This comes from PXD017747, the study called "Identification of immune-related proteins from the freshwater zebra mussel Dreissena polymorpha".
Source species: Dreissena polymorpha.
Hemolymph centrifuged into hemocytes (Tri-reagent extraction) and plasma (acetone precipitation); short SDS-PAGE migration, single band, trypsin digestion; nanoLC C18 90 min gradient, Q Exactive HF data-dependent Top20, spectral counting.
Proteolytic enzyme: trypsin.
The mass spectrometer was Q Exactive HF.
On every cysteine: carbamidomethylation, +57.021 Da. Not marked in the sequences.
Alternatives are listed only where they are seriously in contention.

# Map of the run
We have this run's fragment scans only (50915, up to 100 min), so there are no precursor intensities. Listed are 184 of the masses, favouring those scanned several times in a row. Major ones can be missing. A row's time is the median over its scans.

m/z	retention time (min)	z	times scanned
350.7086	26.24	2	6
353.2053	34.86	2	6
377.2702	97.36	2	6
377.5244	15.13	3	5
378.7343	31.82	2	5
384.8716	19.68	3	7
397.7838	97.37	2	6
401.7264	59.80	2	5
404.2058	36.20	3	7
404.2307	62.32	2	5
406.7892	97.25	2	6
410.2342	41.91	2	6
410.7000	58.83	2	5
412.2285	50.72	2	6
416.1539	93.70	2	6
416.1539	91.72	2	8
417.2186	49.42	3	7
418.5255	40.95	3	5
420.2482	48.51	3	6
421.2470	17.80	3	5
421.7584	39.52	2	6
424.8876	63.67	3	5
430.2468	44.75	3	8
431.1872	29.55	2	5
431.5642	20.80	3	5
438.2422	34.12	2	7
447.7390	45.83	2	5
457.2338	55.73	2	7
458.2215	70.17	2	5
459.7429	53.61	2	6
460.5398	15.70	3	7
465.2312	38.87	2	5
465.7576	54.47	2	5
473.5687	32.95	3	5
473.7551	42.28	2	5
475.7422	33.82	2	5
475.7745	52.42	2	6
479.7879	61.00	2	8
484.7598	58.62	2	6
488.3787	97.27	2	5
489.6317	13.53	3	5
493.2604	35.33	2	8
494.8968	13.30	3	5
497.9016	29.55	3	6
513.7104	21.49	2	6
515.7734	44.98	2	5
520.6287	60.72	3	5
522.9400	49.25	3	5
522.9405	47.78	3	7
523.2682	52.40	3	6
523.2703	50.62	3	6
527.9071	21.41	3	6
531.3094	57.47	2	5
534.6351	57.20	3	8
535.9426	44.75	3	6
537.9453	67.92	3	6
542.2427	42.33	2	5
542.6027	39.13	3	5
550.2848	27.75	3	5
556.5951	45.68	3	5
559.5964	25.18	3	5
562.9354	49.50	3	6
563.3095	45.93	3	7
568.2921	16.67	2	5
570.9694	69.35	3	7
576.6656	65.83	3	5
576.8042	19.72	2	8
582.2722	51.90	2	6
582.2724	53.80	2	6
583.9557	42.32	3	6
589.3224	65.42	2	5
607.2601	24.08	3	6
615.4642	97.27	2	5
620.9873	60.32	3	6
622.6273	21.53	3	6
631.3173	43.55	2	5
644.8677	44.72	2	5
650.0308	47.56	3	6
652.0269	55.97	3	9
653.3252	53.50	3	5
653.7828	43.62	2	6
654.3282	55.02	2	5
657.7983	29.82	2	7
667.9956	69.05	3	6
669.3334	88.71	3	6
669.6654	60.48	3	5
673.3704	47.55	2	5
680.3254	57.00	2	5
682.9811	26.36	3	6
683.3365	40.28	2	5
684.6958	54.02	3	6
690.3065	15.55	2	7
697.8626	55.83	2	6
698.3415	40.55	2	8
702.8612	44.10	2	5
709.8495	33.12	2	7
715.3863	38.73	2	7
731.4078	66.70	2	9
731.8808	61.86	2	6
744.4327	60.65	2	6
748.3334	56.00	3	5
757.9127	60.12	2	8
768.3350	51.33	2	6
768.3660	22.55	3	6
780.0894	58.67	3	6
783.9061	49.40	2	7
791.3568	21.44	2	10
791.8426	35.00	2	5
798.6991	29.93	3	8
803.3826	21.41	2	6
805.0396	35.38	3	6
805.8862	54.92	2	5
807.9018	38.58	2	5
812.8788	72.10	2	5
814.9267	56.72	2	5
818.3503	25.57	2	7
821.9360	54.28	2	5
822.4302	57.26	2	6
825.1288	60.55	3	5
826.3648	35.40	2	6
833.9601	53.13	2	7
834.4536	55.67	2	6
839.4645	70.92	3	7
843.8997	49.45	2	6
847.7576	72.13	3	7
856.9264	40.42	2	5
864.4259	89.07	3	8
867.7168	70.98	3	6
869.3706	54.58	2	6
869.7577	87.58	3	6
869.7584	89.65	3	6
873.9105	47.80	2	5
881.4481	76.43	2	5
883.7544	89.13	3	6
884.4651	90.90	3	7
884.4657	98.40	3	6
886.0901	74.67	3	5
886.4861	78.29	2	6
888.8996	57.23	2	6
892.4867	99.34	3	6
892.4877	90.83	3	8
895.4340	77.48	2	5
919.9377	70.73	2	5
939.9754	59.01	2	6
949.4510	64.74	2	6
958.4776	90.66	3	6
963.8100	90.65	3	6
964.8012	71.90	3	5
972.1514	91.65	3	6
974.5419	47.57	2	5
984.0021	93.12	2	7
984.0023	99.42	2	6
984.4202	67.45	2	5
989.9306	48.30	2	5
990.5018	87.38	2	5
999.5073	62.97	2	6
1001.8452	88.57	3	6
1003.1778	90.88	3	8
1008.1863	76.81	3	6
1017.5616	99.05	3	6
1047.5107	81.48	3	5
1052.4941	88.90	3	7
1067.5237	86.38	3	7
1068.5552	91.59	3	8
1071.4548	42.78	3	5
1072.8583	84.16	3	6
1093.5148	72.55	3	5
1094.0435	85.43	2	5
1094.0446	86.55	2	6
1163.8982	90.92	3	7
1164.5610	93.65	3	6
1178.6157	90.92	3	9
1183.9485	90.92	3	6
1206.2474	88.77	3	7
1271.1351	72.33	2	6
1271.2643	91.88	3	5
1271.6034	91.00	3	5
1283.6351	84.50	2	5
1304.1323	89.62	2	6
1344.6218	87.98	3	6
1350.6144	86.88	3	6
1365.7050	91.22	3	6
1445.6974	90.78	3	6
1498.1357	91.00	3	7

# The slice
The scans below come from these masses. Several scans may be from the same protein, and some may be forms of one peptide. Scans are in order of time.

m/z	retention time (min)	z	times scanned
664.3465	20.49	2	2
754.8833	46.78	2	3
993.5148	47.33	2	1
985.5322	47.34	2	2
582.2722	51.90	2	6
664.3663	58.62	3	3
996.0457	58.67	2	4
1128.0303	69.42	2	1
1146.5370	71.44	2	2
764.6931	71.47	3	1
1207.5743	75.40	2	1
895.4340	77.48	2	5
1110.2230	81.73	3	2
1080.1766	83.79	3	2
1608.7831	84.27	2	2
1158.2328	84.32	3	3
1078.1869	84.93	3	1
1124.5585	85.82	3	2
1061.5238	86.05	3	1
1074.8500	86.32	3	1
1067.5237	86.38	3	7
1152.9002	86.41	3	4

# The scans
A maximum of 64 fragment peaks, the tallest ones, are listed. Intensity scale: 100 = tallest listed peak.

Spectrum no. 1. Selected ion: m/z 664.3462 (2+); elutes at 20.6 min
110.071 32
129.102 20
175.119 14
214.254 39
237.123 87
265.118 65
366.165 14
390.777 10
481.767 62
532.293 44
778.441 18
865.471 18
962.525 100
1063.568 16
Top hit: TYTPSSSKSLTR [fairly high, 90%]
Peak identities: 962.53: y9; 237.12: a2; 265.12: b2; 481.77: y9++; 532.29: y10++; 865.47: y8; 778.44: y7; 1063.57: y10; 175.12: y1; 366.17: b3

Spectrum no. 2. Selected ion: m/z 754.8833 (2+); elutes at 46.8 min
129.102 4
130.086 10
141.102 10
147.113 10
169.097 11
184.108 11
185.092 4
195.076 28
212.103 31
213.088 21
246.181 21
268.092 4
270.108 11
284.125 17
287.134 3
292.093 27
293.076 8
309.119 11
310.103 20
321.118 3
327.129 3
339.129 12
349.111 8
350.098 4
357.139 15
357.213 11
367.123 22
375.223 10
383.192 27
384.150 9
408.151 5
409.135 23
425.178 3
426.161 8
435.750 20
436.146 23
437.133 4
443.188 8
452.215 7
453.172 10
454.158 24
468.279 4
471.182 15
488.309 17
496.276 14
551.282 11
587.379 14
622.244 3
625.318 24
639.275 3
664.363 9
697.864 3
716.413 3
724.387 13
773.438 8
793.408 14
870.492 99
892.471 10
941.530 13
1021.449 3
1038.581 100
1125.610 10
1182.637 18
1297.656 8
Top hit: NPDGSPAPGEVIEVK [high, 99%]
Peak identities: 1038.58: y10; 870.49: y8; 212.10: b2; 195.08: b2-NH3; 383.19: int. PGEV; 454.16: b5-NH3; 625.32: int. PGEVIE; 367.12: b4-NH3; 246.18: y2; 213.09: int. PD; 310.10: b3-NH3; 435.75: y8++; 1182.64: y12; 488.31: y4; 284.13: int. PGE; 471.18: b5; 357.14: int. PDGS; 496.28: int. PGEVI; 587.38: y5; 941.53: y9; 309.12: b3-H2O; 357.21: y3-H2O; 184.11: a2; 169.10: int. PA; 551.28: int. PAPGEV; 270.11: int. PDG; 141.10: int. PA-CO; 147.11: y1; 375.22: y3; 453.17: b5-H2O; 130.09: y1-NH3; 1125.61: y11; 384.15: b4; 443.19: a5; 773.44: y7; 1297.66: y13; 452.22: int. PAPGE; 185.09: int. SP; 129.10: y1-H2O; 639.28: b7; 327.13: b3; 697.86: y14++; 1021.45: b11; 716.41: y6; 622.24: b7-NH3

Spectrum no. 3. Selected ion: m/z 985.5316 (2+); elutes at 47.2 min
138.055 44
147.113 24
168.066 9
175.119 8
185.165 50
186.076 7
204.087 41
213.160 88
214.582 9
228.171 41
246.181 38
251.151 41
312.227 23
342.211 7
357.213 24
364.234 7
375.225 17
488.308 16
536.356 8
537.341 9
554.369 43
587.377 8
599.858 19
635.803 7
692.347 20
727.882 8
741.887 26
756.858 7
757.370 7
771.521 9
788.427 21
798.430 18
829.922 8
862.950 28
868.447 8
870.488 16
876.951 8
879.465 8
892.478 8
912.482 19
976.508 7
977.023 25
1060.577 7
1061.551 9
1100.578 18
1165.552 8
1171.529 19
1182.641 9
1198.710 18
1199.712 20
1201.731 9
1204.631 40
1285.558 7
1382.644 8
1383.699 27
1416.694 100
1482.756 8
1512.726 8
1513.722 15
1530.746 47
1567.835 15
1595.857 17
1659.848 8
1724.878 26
Top hit: unassigned

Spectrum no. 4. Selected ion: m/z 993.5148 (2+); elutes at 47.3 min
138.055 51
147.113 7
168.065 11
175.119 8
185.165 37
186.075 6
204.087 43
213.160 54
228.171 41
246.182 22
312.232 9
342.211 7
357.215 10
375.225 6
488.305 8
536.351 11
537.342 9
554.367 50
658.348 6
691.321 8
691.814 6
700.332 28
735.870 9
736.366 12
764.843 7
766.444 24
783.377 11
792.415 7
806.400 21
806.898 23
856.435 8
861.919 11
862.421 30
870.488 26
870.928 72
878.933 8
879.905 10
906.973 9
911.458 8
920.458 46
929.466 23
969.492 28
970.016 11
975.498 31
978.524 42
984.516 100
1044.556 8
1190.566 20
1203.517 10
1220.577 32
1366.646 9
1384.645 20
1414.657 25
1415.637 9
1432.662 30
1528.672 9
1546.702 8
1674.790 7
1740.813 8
Against scan 2, the neutral mass is about 477.26 Da heavier. The peaks in common include that scan's y1, y2, y3 and y4.
Top hit: VIVKNPDGSPAPGEVIEVK with a calcium ion in place of two protons (+37.947 Da); the site is not settled [fairly high, 90%]
Peak identities: 984.52: parent-H2O++; 870.93: b17++; 213.16: b2; 554.37: b5; 920.46: b18++; 228.17: y2-H2O; 185.17: a2; 1220.58: y12; 1432.66: y14; 862.42: b17-NH3++; 700.33: b14++; 1414.66: y14-H2O; 766.44: b7; 806.90: b16++ M+1; 246.18: y2; 806.40: b16++; 736.37: y6-H2O; 861.92: b17-H2O++; 536.35: b5-H2O; 357.22: y3-H2O; 537.34: b5-NH3; 312.23: b3; 1528.67: y15-H2O; 1415.64: y14-NH3; 911.46: b18-H2O++; 878.93: y17-NH3++; 488.31: y4; 691.32: b14-H2O++; 1546.70: y15; 1740.81: b17; 1674.79: y16; 342.21: int. VKN; 147.11: y1; 764.84: y15-H2O++; 375.23: y3; 691.81: b14-NH3++

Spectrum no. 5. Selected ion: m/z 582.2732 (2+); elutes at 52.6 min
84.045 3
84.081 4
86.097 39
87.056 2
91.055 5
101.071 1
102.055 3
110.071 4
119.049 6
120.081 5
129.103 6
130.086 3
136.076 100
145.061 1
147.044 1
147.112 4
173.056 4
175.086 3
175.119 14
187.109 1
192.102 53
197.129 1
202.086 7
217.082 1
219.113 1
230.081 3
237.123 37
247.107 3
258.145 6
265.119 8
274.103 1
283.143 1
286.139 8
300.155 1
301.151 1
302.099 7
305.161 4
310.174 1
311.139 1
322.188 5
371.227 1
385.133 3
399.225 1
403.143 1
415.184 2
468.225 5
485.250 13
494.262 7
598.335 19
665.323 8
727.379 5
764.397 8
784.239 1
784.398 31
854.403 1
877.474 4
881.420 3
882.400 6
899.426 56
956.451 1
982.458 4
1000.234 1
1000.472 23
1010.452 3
Top hit: YTDGEIYFR [high, 99%]
Peak identities: 136.08: imm Y; 899.43: y7; 86.10: imm L/I; 237.12: a2; 784.40: y6; 1000.47: y8; 598.34: y4; 175.12: y1; 485.25: y3; 265.12: b2; 302.10: int. DGE; 882.40: y7-NH3; 120.08: imm F; 468.23: y3-NH3; 727.38: y5; 322.19: y2; 173.06: int. DG; 305.16: y2-NH3; 982.46: y8-H2O; 247.11: b2-H2O; 881.42: y7-H2O; 84.05: imm E-H2O; 102.06: imm E; 415.18: int. DGEI; 274.10: int. TDG; 300.16: int. GEI; 311.14: int. YF; 403.14: int. TDGE; 145.06: int. DG-CO; 283.14: int. YF-CO; 217.08: int. TD

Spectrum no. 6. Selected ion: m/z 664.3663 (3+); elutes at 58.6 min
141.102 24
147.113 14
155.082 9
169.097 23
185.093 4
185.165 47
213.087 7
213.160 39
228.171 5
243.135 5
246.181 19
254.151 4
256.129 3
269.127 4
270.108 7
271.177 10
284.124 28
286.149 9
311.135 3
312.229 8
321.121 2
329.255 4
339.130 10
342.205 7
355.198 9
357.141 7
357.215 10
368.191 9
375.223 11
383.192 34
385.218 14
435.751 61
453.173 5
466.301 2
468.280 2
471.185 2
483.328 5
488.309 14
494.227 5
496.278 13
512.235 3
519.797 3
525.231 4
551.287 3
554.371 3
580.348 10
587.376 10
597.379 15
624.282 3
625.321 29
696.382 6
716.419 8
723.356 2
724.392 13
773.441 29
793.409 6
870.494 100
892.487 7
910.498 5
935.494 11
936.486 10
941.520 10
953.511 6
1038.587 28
Relative to scan 4, the neutral mass is about 5.06 Da heavier. The peaks in common include that scan's b2, b3, y1, y2, y3 and y4.
Top hit: VIVK[+43.0058]NPDGSPAPGEVIEVK [fairly high, 90%]
Peak identities: 870.49: y8; 435.75: y8++; 185.17: a2; 213.16: b2; 383.19: int. PGEV; 625.32: int. PGEVIE; 773.44: y7; 1038.59: y10; 284.12: int. PGE; 141.10: int. PA-CO; 169.10: int. PA; 246.18: y2; 597.38: b5; 385.22: int. VK[+43.0058]N; 147.11: y1; 488.31: y4; 496.28: int. PGEVI; 935.49: b9-H2O; 375.22: y3; 580.35: b5-NH3; 936.49: b9-NH3; 271.18: int. VK[+43.0058]; 357.22: y3-H2O; 587.38: y5; 941.52: y9; 286.15: int. K[+43.0058]N; 155.08: int. PG; 716.42: y6; 312.23: b3; 342.21: int. EVI; 357.14: int. PDGS; 270.11: int. PDG; 213.09: int. PD; 953.51: b9; 228.17: y2-H2O; 243.14: int. IE; 483.33: b4; 525.23: int. PDGSPA; 185.09: int. SP; 551.29: int. PAPGEV; 256.13: int. SPA; 519.80: y10++; 466.30: b4-NH3

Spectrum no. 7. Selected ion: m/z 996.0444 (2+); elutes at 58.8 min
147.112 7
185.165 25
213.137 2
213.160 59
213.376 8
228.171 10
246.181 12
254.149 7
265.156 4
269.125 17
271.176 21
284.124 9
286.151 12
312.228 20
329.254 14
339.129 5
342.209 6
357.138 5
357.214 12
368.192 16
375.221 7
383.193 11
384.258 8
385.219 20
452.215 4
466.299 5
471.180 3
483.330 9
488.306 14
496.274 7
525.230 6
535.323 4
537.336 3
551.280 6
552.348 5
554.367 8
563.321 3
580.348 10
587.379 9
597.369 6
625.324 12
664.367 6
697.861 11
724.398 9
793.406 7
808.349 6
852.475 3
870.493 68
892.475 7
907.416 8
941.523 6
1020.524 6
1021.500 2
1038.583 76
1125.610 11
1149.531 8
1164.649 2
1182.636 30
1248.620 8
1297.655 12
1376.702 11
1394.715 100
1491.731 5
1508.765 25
The same neutral mass as scan 6, in a different charge state and at about the same time. Shared peaks include that scan's y1, y2, y3, y4, y5, y8, y9 and y10.
Top hit: VIVK[+43.0058]NPDGSPAPGEVIEVK [fairly high, 90%]
Peak identities: 1394.72: y14; 1038.58: y10; 870.49: y8; 213.16: b2; 1182.64: y12; 1508.77: y15; 185.17: a2; 271.18: int. VK[+43.0058]; 312.23: b3; 385.22: int. VK[+43.0058]N; 488.31: y4; 1297.66: y13; 286.15: int. K[+43.0058]N; 357.21: y3-H2O; 246.18: y2; 1376.70: y14-H2O; 1125.61: y11; 383.19: int. PGEV; 697.86: y14++; 580.35: b5-NH3; 228.17: y2-H2O; 587.38: y5; 483.33: b4; 284.12: int. PGE; 384.26: int. IVK[+43.0058]; 375.22: y3; 496.27: int. PGEVI; 147.11: y1; 597.37: b5; 525.23: int. PDGSPA; 551.28: int. PAPGEV; 941.52: y9; 1491.73: y15-NH3; 466.30: b4-NH3; 357.14: int. PDGS; 452.22: int. PAPGE; 852.48: y8-H2O

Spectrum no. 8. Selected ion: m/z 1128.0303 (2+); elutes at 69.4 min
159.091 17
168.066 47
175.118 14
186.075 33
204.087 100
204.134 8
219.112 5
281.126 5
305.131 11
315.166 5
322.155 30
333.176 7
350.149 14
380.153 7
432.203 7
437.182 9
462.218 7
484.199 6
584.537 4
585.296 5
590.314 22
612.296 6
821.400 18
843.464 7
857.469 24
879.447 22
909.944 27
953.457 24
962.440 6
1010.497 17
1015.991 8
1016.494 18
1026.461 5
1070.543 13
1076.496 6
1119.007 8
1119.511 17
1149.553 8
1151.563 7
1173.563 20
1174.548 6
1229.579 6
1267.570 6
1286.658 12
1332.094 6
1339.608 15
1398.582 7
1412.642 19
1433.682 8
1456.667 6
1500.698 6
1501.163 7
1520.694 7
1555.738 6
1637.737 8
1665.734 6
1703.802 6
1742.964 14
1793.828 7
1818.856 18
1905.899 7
Top hit: none found

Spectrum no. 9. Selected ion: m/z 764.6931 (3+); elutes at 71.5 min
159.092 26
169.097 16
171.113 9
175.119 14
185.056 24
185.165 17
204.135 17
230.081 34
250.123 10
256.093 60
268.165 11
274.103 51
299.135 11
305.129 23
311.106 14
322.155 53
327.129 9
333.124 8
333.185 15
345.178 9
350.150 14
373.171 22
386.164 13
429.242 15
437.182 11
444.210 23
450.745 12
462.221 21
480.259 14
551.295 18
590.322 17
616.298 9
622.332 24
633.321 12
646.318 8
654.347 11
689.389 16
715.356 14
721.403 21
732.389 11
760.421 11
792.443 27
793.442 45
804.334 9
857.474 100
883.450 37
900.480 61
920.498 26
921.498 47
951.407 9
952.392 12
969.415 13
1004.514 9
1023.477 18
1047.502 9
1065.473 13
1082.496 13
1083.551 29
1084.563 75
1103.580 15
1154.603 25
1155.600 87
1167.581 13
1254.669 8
Top hit: WYSPSNSFIYM[+15.9949]PAVK[+43.0058]EEGK [fairly high, 90%]
Peak identities: 900.48: y8; 322.16: a2; 883.45: y8-NH3; 159.09: imm W; 444.21: y4-H2O; 462.22: y4; 204.14: y2; 350.15: b2; 715.36: y6-NH3; 1082.50: b9; 969.42: b8; 1065.47: b9-NH3; 633.32: y5; 450.75: y8++; 952.39: b8-NH3; 732.39: y6; 268.17: int. PAV; 437.18: b3; 299.14: int. PSN; 1047.50: y9; 951.41: b8-H2O; 616.30: y5-NH3; 804.33: b7-H2O; 646.32: int. PSNSFI

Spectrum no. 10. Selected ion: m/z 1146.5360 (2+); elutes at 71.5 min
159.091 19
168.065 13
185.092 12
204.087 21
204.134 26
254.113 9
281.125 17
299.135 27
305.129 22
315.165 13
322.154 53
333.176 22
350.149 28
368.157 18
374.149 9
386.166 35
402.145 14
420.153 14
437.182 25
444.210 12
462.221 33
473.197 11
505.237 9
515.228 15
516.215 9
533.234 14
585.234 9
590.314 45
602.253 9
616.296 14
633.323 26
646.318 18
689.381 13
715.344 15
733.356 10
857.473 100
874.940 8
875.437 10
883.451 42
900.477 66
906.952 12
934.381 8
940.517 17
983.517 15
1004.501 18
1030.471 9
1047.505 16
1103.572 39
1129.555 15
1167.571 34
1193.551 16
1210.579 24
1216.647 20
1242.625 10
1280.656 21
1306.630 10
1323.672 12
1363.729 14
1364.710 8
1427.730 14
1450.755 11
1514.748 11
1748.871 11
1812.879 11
The same neutral mass and time as scan 9, whose b2, b3, y2, y4, y5, y8 and y9 are here too. So it is probably the same peptide, although on its own this scan gives no match.
Top hit: unassigned

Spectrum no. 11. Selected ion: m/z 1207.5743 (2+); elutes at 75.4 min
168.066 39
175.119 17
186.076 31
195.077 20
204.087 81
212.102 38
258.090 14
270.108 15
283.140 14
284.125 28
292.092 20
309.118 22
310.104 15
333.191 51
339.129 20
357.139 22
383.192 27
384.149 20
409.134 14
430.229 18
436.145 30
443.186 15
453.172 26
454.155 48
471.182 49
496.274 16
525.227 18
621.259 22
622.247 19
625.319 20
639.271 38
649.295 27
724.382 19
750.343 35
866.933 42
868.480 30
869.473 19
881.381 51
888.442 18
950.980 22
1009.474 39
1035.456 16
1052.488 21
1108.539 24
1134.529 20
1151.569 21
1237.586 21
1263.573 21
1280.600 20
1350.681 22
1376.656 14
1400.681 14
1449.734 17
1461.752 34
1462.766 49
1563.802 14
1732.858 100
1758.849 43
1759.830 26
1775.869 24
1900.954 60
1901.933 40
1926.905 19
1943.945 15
Top hit: none found

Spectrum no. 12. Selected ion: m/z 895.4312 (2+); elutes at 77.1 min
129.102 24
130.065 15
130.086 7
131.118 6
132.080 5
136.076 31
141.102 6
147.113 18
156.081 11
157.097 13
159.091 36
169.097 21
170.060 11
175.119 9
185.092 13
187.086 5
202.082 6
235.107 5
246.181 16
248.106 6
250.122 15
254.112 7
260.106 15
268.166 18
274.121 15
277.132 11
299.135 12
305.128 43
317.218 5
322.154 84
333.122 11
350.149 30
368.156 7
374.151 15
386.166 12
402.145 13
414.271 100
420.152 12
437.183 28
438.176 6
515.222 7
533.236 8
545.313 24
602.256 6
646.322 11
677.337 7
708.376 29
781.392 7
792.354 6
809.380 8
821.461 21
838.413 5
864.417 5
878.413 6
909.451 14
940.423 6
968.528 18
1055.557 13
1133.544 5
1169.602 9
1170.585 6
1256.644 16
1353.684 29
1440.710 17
Top hit: WYSPSNSFIYMPAVK [high, 99%]
Peak identities: 414.27: y4; 322.15: a2; 159.09: imm W; 136.08: imm Y; 350.15: b2; 708.38: y6; 1353.68: y12; 437.18: b3; 129.10: y1-H2O; 545.31: y5; 821.46: y7; 169.10: int. PA; 147.11: y1; 968.53: y8; 268.17: int. PAV; 1440.71: y13; 246.18: y2; 1256.64: y11; 1055.56: y9; 185.09: int. SP; 157.10: int. SP-CO; 386.17: int. SPSN; 299.14: int. PSN; 646.32: int. PSNSFI; 1169.60: y10; 533.24: int. PSNSF; 130.09: y1-NH3; 202.08: int. SN; 141.10: int. PA-CO; 317.22: y3; 235.11: int. SF

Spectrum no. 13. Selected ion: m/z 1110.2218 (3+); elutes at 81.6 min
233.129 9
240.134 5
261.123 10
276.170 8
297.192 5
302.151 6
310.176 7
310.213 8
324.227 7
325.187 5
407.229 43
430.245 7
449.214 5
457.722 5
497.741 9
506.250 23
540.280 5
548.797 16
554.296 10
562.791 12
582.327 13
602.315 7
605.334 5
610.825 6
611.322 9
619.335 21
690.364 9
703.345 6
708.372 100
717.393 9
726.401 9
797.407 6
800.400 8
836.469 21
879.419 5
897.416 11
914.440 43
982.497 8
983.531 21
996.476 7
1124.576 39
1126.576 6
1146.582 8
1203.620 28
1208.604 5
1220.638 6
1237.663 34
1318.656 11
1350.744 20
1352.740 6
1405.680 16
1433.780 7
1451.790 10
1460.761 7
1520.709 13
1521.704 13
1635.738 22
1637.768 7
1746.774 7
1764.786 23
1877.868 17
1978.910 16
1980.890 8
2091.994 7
Top hit: KEGPGLSMNPLLLTLEDDSDGYFKPGFPYK [high, 99%]
Peak identities: 708.37: y6; 407.23: y3; 914.44: b9; 1124.58: b11; 1237.66: b12; 1203.62: y10; 1764.79: y15; 506.25: b10++; 1635.74: y14; 983.53: y8; 836.47: y7; 619.34: b12++; 1350.74: b13; 1877.87: y16; 1978.91: y17; 1405.68: y12; 1521.70: y13 M+1; 582.33: b6; 1520.71: y13; 562.79: b11++; 897.42: b9-NH3; 1318.66: y11; 554.30: y4; 261.12: int. PY; 1451.79: b14; 611.32: y5; 497.74: b10-NH3++; 717.39: b14-H2O++; 726.40: b14++; 233.13: int. PY-CO; 800.40: b8; 276.17: int. FK; 324.23: int. PLL; 602.32: y10++; 430.25: int. FKPG; 2091.99: y18; 1746.77: y15-H2O; 310.18: y2; 1433.78: b14-H2O; 302.15: int. PGF; 703.35: y12++; 1220.64: b12-NH3; 610.83: b12-NH3++; 240.13: b2-H2O; 449.21: b9-NH3++; 325.19: int. NPL; 457.72: b9++

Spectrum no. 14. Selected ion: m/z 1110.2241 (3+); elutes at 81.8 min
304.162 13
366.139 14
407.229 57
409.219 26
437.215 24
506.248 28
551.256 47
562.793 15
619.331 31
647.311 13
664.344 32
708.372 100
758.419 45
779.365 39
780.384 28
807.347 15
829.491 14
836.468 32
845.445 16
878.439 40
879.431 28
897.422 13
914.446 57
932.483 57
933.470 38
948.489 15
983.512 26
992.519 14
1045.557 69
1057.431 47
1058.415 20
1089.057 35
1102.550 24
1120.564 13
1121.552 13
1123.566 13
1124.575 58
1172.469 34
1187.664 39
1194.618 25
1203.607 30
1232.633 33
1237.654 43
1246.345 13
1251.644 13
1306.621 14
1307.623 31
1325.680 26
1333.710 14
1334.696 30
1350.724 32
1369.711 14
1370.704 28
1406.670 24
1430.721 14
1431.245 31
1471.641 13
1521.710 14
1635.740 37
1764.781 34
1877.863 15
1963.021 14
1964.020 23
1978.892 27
The same precursor as scan 13 and at about the same time. Shared peaks include scan 13's y3, y6, y7, y10, y14, y15, y16 and y17.
Top hit: KEGPGLSMNPLLLTLEDDSDGYFKPGFPYK [fairly high, 90%]
Peak identities: 708.37: y6; 1124.58: b11; 407.23: y3; 914.45: b9; 1237.65: b12; 1635.74: y14; 1764.78: y15; 1350.72: b13; 836.47: y7; 619.33: b12++; 1203.61: y10; 506.25: b10++; 1978.89: y17; 562.79: b11++; 1877.86: y16; 1430.72: y25++; 1333.71: b13-NH3; 897.42: b9-NH3

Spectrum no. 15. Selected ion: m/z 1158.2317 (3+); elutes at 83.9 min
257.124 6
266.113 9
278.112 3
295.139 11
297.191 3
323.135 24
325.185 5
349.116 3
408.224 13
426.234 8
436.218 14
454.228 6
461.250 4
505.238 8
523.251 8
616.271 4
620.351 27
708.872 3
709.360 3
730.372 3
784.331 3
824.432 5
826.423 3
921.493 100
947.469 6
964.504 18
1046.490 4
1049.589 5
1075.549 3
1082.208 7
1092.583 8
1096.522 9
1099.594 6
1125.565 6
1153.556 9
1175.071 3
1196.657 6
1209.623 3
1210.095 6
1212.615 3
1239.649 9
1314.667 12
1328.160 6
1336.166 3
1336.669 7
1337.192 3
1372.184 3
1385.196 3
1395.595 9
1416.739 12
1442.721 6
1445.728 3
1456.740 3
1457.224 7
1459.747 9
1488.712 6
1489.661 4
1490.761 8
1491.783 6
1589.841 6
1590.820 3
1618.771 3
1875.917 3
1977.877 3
Top hit: unassigned

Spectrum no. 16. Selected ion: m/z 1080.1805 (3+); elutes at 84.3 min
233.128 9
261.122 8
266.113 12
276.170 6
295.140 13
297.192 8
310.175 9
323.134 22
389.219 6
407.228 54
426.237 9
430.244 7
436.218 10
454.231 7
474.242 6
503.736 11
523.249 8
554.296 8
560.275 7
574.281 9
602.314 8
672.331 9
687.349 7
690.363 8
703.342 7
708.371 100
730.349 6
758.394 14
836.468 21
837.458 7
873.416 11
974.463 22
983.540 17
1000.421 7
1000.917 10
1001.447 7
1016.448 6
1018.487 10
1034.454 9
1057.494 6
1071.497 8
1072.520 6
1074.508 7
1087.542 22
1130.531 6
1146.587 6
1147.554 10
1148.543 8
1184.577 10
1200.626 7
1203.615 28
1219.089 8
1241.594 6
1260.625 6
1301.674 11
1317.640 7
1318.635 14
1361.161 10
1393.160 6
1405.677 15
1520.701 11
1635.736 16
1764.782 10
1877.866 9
Top hit: no confident match

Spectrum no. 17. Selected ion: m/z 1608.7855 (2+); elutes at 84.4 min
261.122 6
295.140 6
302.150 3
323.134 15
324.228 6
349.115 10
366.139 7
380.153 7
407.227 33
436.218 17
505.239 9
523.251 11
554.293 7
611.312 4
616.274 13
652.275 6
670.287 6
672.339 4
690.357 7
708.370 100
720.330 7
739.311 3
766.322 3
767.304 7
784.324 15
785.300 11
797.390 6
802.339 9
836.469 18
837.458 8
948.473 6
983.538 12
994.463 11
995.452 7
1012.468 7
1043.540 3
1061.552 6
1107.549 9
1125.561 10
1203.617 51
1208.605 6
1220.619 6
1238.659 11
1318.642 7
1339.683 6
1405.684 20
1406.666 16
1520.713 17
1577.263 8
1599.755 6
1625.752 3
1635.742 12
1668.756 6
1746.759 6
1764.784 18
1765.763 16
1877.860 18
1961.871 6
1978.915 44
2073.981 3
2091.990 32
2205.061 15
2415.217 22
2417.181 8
Relative to scan 13, the neutral mass is about 112.09 Da lighter. Shared peaks include that scan's y11, y12, y13, y14, y15, y16, y17 and y18. Moved by the same mass: scan 13's b9 to 802.34 (b8 here), b11 to 1012.47 (b10 here), b12 to 1125.56 (b11 here), b13 to 1238.66 (b12 here), b14 to 1339.68 (b13 here).
Top hit: EGPGLSM[+15.9949]NPLLLTLEDDSDGYFKPGFPYK [fairly high, 90%]
Peak identities: 708.37: y6; 1203.62: y10; 1978.92: y17; 407.23: y3; 2091.99: y18; 2415.22: y21; 1405.68: y12; 1764.78: y15; 1877.86: y16; 836.47: y7; 436.22: b5-H2O; 1520.71: y13; 323.13: b4-H2O; 2205.06: y19; 784.32: b8-H2O; 616.27: int. PGLSM[+15.9949]N; 983.54: y8; 1635.74: y14; 523.25: b6-H2O; 994.46: b10-H2O; 785.30: b8-NH3; 1238.66: b12; 1125.56: b11; 349.12: int. SM[+15.9949]N; 802.34: b8; 1107.55: b11-H2O; 554.29: y4; 995.45: b10-NH3; 1012.47: b10; 1318.64: y11; 1746.76: y15-H2O; 261.12: int. PY; 1961.87: y17-NH3; 324.23: int. PLL; 1599.76: parent-H2O++; 948.47: b10-CH4SO; 670.29: b7-H2O; 1220.62: b12-H2O; 1339.68: b13; 611.31: y5; 302.15: int. PGF; 2073.98: y18-H2O

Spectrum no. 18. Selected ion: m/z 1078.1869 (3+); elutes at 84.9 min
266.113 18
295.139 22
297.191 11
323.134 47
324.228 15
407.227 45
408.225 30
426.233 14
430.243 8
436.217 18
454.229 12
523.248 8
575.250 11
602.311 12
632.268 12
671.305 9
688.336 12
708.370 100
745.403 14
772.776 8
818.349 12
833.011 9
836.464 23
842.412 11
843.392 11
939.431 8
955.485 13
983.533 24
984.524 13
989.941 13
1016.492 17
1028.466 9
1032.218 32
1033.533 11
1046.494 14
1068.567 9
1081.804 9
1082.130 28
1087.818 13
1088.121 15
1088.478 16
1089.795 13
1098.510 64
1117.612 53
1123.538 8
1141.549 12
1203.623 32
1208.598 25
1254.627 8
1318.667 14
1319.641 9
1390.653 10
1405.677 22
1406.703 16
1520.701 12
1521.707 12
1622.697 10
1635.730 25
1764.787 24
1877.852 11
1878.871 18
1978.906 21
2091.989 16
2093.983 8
Compared with scan 17, this peptide measures about 15.98 Da heavier. Shared peaks include that scan's y10, y12, y13, y14, y15, y16, y17 and y18. Moved by the same mass: scan 17's b10 to 1028.47, b11 to 1141.55, b12 to 1254.63.
Top hit: EGPGLSM[+31.9898]NPLLLTLEDDSDGYFKPGFPYK [fairly high, 85%] / another sequence or form [very low, 15%]
Peak identities: 708.37: y6; 323.13: b4-H2O; 407.23: y3; 1203.62: y10; 1635.73: y14; 983.53: y8; 1764.79: y15; 836.46: y7; 1405.68: y12; 1978.91: y17; 1878.87: y16 M+1; 266.11: b3-H2O; 436.22: b5-H2O; 2091.99: y18; 324.23: int. PLL; 426.23: a5; 1046.49: y18++; 1521.71: y13 M+1; 632.27: int. PGLSM[+31.9898]N; 602.31: y10++; 454.23: b5; 1520.70: y13; 1141.55: b11; 1877.85: y16; 1028.47: b10; 523.25: b6-H2O; 1254.63: b12; 939.43: y16++; 1123.54: b11-H2O; 430.24: int. FKPG

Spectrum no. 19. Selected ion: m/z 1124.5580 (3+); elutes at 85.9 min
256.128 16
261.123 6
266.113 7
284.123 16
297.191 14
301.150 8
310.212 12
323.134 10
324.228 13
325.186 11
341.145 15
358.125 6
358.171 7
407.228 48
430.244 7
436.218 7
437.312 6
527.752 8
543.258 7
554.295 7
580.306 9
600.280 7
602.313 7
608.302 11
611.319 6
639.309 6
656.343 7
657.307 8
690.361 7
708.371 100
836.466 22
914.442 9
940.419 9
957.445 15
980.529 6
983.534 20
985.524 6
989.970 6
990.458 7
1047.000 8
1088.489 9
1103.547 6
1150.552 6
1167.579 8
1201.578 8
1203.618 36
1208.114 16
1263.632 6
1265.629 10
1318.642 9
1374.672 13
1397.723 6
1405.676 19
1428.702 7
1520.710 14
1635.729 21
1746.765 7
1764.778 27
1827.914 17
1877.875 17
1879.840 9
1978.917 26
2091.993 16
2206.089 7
Relative to scan 14, this peptide measures about 43.00 Da heavier. Shared peaks include scan 14's y3, y6, y7, y10, y14, y15, y16 and y17. Shifted by that mass, divided by the ion's charge: scan 14's b9 to 957.45, b10++ to 527.75, b11 to 1167.58.
Top hit: [+43.0058]-KEGPGLSMNPLLLTLEDDSDGYFKPGFPYK [fairly high, 90%]
Peak identities: 708.37: y6; 407.23: y3; 1203.62: y10; 1764.78: y15; 1978.92: y17; 836.47: y7; 1635.73: y14; 983.53: y8; 1405.68: y12; 1877.88: y16; 1208.11: y21++; 284.12: b2-NH3; 2091.99: y18; 957.45: b9; 341.15: b3-NH3; 1520.71: y13; 324.23: int. PLL; 608.30: b6-NH3; 325.19: int. NPL; 1318.64: y11; 940.42: b9-NH3; 301.15: b2; 527.75: b10++; 1167.58: b11; 430.24: int. FKPG; 600.28: int. PGLSMN; 1746.77: y15-H2O; 602.31: y10++; 358.17: b3; 554.30: y4; 437.31: int. PLLL; 1263.63: b12-NH3; 261.12: int. PY; 611.32: y5; 1150.55: b11-NH3

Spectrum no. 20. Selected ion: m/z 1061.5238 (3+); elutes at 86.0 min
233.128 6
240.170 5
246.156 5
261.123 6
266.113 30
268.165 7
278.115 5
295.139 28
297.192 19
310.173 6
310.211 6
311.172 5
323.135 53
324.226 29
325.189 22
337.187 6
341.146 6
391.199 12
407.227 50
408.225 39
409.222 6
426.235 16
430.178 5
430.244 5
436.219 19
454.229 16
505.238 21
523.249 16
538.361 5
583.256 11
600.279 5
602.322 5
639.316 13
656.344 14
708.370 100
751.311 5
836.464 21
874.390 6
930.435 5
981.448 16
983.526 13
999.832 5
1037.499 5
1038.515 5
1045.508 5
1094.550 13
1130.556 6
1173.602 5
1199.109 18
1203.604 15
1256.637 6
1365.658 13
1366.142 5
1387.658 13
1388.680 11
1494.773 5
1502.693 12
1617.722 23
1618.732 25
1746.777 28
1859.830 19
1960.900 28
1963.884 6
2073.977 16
Top hit: EGPGLSMNPLLLTLEDDS[-18.0106]DGYFKPGFPYK [low, 45%] / EGPGLSMNPLLLTLEDDSD[-18.0106]GYFKPGFPYK [low, 40%] / another sequence or form [very low, 15%]
Positional isomers that this scan does not fully resolve.
Peak identities for the leading candidate: 708.37: y6; 323.14: b4-H2O; 407.23: y3; 266.11: b3-H2O; 324.23: int. PLL; 1746.78: y15; 1960.90: y17; 1618.73: y14 M+1; 1617.72: y14; 325.19: int. NPL; 836.46: y7; 1859.83: y16; 436.22: b5-H2O; 1199.11: y21++; 454.23: b5; 426.24: a5; 523.25: b6-H2O; 2073.98: y18; 1203.60: y10; 1387.66: y12; 983.53: y8; 1502.69: y13; 1388.68: b26++; 268.17: int. PGL; 341.15: b4; 261.12: int. PY; 310.17: y2; 233.13: int. PY-CO; 430.24: int. FKPG; 1037.50: y18++; 538.36: int. PLLLT; 602.32: y10++; 430.18: int. SMNP; 930.44: y16++; 600.28: int. PGLSMN

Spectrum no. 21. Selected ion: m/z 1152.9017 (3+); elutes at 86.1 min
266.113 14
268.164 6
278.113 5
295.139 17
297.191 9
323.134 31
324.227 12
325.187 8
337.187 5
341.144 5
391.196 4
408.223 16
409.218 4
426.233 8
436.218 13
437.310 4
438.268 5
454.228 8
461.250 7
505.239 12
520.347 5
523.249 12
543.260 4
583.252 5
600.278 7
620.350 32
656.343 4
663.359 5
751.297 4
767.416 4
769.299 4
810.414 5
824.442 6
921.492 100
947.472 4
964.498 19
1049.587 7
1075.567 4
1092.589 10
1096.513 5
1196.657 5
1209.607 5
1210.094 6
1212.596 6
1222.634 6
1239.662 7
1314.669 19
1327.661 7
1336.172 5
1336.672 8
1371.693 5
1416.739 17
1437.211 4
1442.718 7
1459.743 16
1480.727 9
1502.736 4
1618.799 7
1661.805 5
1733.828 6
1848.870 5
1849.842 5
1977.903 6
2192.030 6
Top hit: not identified

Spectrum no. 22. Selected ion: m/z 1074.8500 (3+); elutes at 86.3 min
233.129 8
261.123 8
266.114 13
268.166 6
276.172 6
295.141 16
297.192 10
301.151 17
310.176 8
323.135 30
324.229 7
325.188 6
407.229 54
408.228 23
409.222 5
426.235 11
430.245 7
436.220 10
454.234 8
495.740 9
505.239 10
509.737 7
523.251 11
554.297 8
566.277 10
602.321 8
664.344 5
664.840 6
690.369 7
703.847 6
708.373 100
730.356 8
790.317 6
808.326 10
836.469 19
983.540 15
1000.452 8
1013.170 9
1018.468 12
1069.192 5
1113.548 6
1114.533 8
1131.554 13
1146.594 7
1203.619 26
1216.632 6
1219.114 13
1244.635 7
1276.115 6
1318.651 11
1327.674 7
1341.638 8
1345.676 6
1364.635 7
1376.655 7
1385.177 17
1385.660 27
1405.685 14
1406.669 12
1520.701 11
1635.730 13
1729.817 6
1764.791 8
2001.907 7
Top hit: unassigned

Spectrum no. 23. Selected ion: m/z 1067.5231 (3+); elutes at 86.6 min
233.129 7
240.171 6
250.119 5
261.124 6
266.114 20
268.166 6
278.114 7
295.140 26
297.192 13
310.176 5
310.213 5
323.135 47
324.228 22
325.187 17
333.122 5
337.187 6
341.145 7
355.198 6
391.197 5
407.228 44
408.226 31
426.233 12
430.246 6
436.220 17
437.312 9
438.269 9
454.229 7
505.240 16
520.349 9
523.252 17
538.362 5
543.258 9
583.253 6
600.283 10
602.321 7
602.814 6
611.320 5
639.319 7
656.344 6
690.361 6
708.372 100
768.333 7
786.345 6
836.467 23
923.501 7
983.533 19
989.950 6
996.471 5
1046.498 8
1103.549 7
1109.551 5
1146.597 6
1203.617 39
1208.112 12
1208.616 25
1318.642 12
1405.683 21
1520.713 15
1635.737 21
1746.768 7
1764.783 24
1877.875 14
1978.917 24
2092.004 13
Relative to scan 17, this peptide measures about 16.01 Da lighter. Shared peaks include scan 17's y11, y12, y13, y14, y15, y16, y17 and y18. Moved by the same mass: that scan's b8 to 786.35, b10 to 996.47, b11 to 1109.55.
Top hit: EGPGLSMNPLLLTLEDDSDGYFKPGFPYK [high, 99%]
Peak identities: 708.37: y6; 323.14: b4-H2O; 407.23: y3; 1203.62: y10; 1208.62: y21++ M+1; 1978.92: y17; 1764.78: y15; 836.47: y7; 324.23: int. PLL; 1635.74: y14; 1405.68: y12; 266.11: b3-H2O; 983.53: y8; 436.22: b5-H2O; 325.19: int. NPL; 523.25: b6-H2O; 1520.71: y13; 1877.88: y16; 2092.00: y18; 1208.11: y21++; 1318.64: y11; 426.23: a5; 600.28: int. PGLSMN; 438.27: int. NPLL; 437.31: int. PLLL; 1046.50: y18++; 1746.77: y15-H2O; 454.23: b5; 233.13: int. PY-CO; 341.15: b4; 768.33: b8-H2O; 602.32: y10++; 268.17: int. PGL; 355.20: int. PGLS; 989.95: y17++; 430.25: int. FKPG; 786.35: b8; 261.12: int. PY; 1146.60: y9; 310.18: y2; 1109.55: b11; 538.36: int. PLLLT; 996.47: b10; 611.32: y5; 333.12: int. SMN

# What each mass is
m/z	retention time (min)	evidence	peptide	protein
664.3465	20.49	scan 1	TYTPSSSKSLTR	Alpha-2-macroglobulin (A0A9D4K7I7)
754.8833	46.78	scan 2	NPDGSPAPGEVIEVK	Alpha-2-macroglobulin (A0A9D4K7I7)
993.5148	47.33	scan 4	VIVKNPDGSPAPGEVIEVK with a calcium ion in place of two protons (+37.947 Da) (unlocalised)	Alpha-2-macroglobulin (A0A9D4K7I7)
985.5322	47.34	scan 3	no label	-
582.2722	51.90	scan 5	YTDGEIYFR	Alpha-2-macroglobulin (A0A9D4K7I7)
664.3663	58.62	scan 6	VIVK[+43.0058]NPDGSPAPGEVIEVK	Alpha-2-macroglobulin (A0A9D4K7I7)
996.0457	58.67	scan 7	VIVK[+43.0058]NPDGSPAPGEVIEVK	Alpha-2-macroglobulin (A0A9D4K7I7)
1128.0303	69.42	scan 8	no label	-
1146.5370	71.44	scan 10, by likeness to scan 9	WYSPSNSFIYM[+15.9949]PAVK[+43.0058]EEGK	Alpha-2-macroglobulin (A0A9D4K7I7)
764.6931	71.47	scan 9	WYSPSNSFIYM[+15.9949]PAVK[+43.0058]EEGK	Alpha-2-macroglobulin (A0A9D4K7I7)
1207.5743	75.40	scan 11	no label	-
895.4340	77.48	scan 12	WYSPSNSFIYMPAVK	Alpha-2-macroglobulin (A0A9D4K7I7)
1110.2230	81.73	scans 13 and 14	KEGPGLSMNPLLLTLEDDSDGYFKPGFPYK	Alpha-2-macroglobulin (A0A9D4K7I7)
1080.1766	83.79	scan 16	no label	-
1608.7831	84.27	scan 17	EGPGLSM[+15.9949]NPLLLTLEDDSDGYFKPGFPYK	Alpha-2-macroglobulin (A0A9D4K7I7)
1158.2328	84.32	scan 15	no label	-
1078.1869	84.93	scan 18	EGPGLSM[+31.9898]NPLLLTLEDDSDGYFKPGFPYK	Alpha-2-macroglobulin (A0A9D4K7I7)
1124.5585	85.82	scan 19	[+43.0058]-KEGPGLSMNPLLLTLEDDSDGYFKPGFPYK	Alpha-2-macroglobulin (A0A9D4K7I7)
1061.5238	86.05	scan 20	EGPGLSMNPLLLTLEDDS[-18.0106]DGYFKPGFPYK (site uncertain)	Alpha-2-macroglobulin (A0A9D4K7I7)
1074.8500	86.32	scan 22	no label	-
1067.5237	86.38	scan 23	EGPGLSMNPLLLTLEDDSDGYFKPGFPYK	Alpha-2-macroglobulin (A0A9D4K7I7)
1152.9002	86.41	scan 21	no label	-

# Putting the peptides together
- Scans 1, 2, 4, 5, 6, 7, 9, 12, 13, 14, 17, 18, 19, 20 and 23: 8 peptides of Alpha-2-macroglobulin (DPMN_107739, A0A9D4K7I7). These scans cover residues 362-391, 394-412 and 465-504 of its 1786 residues.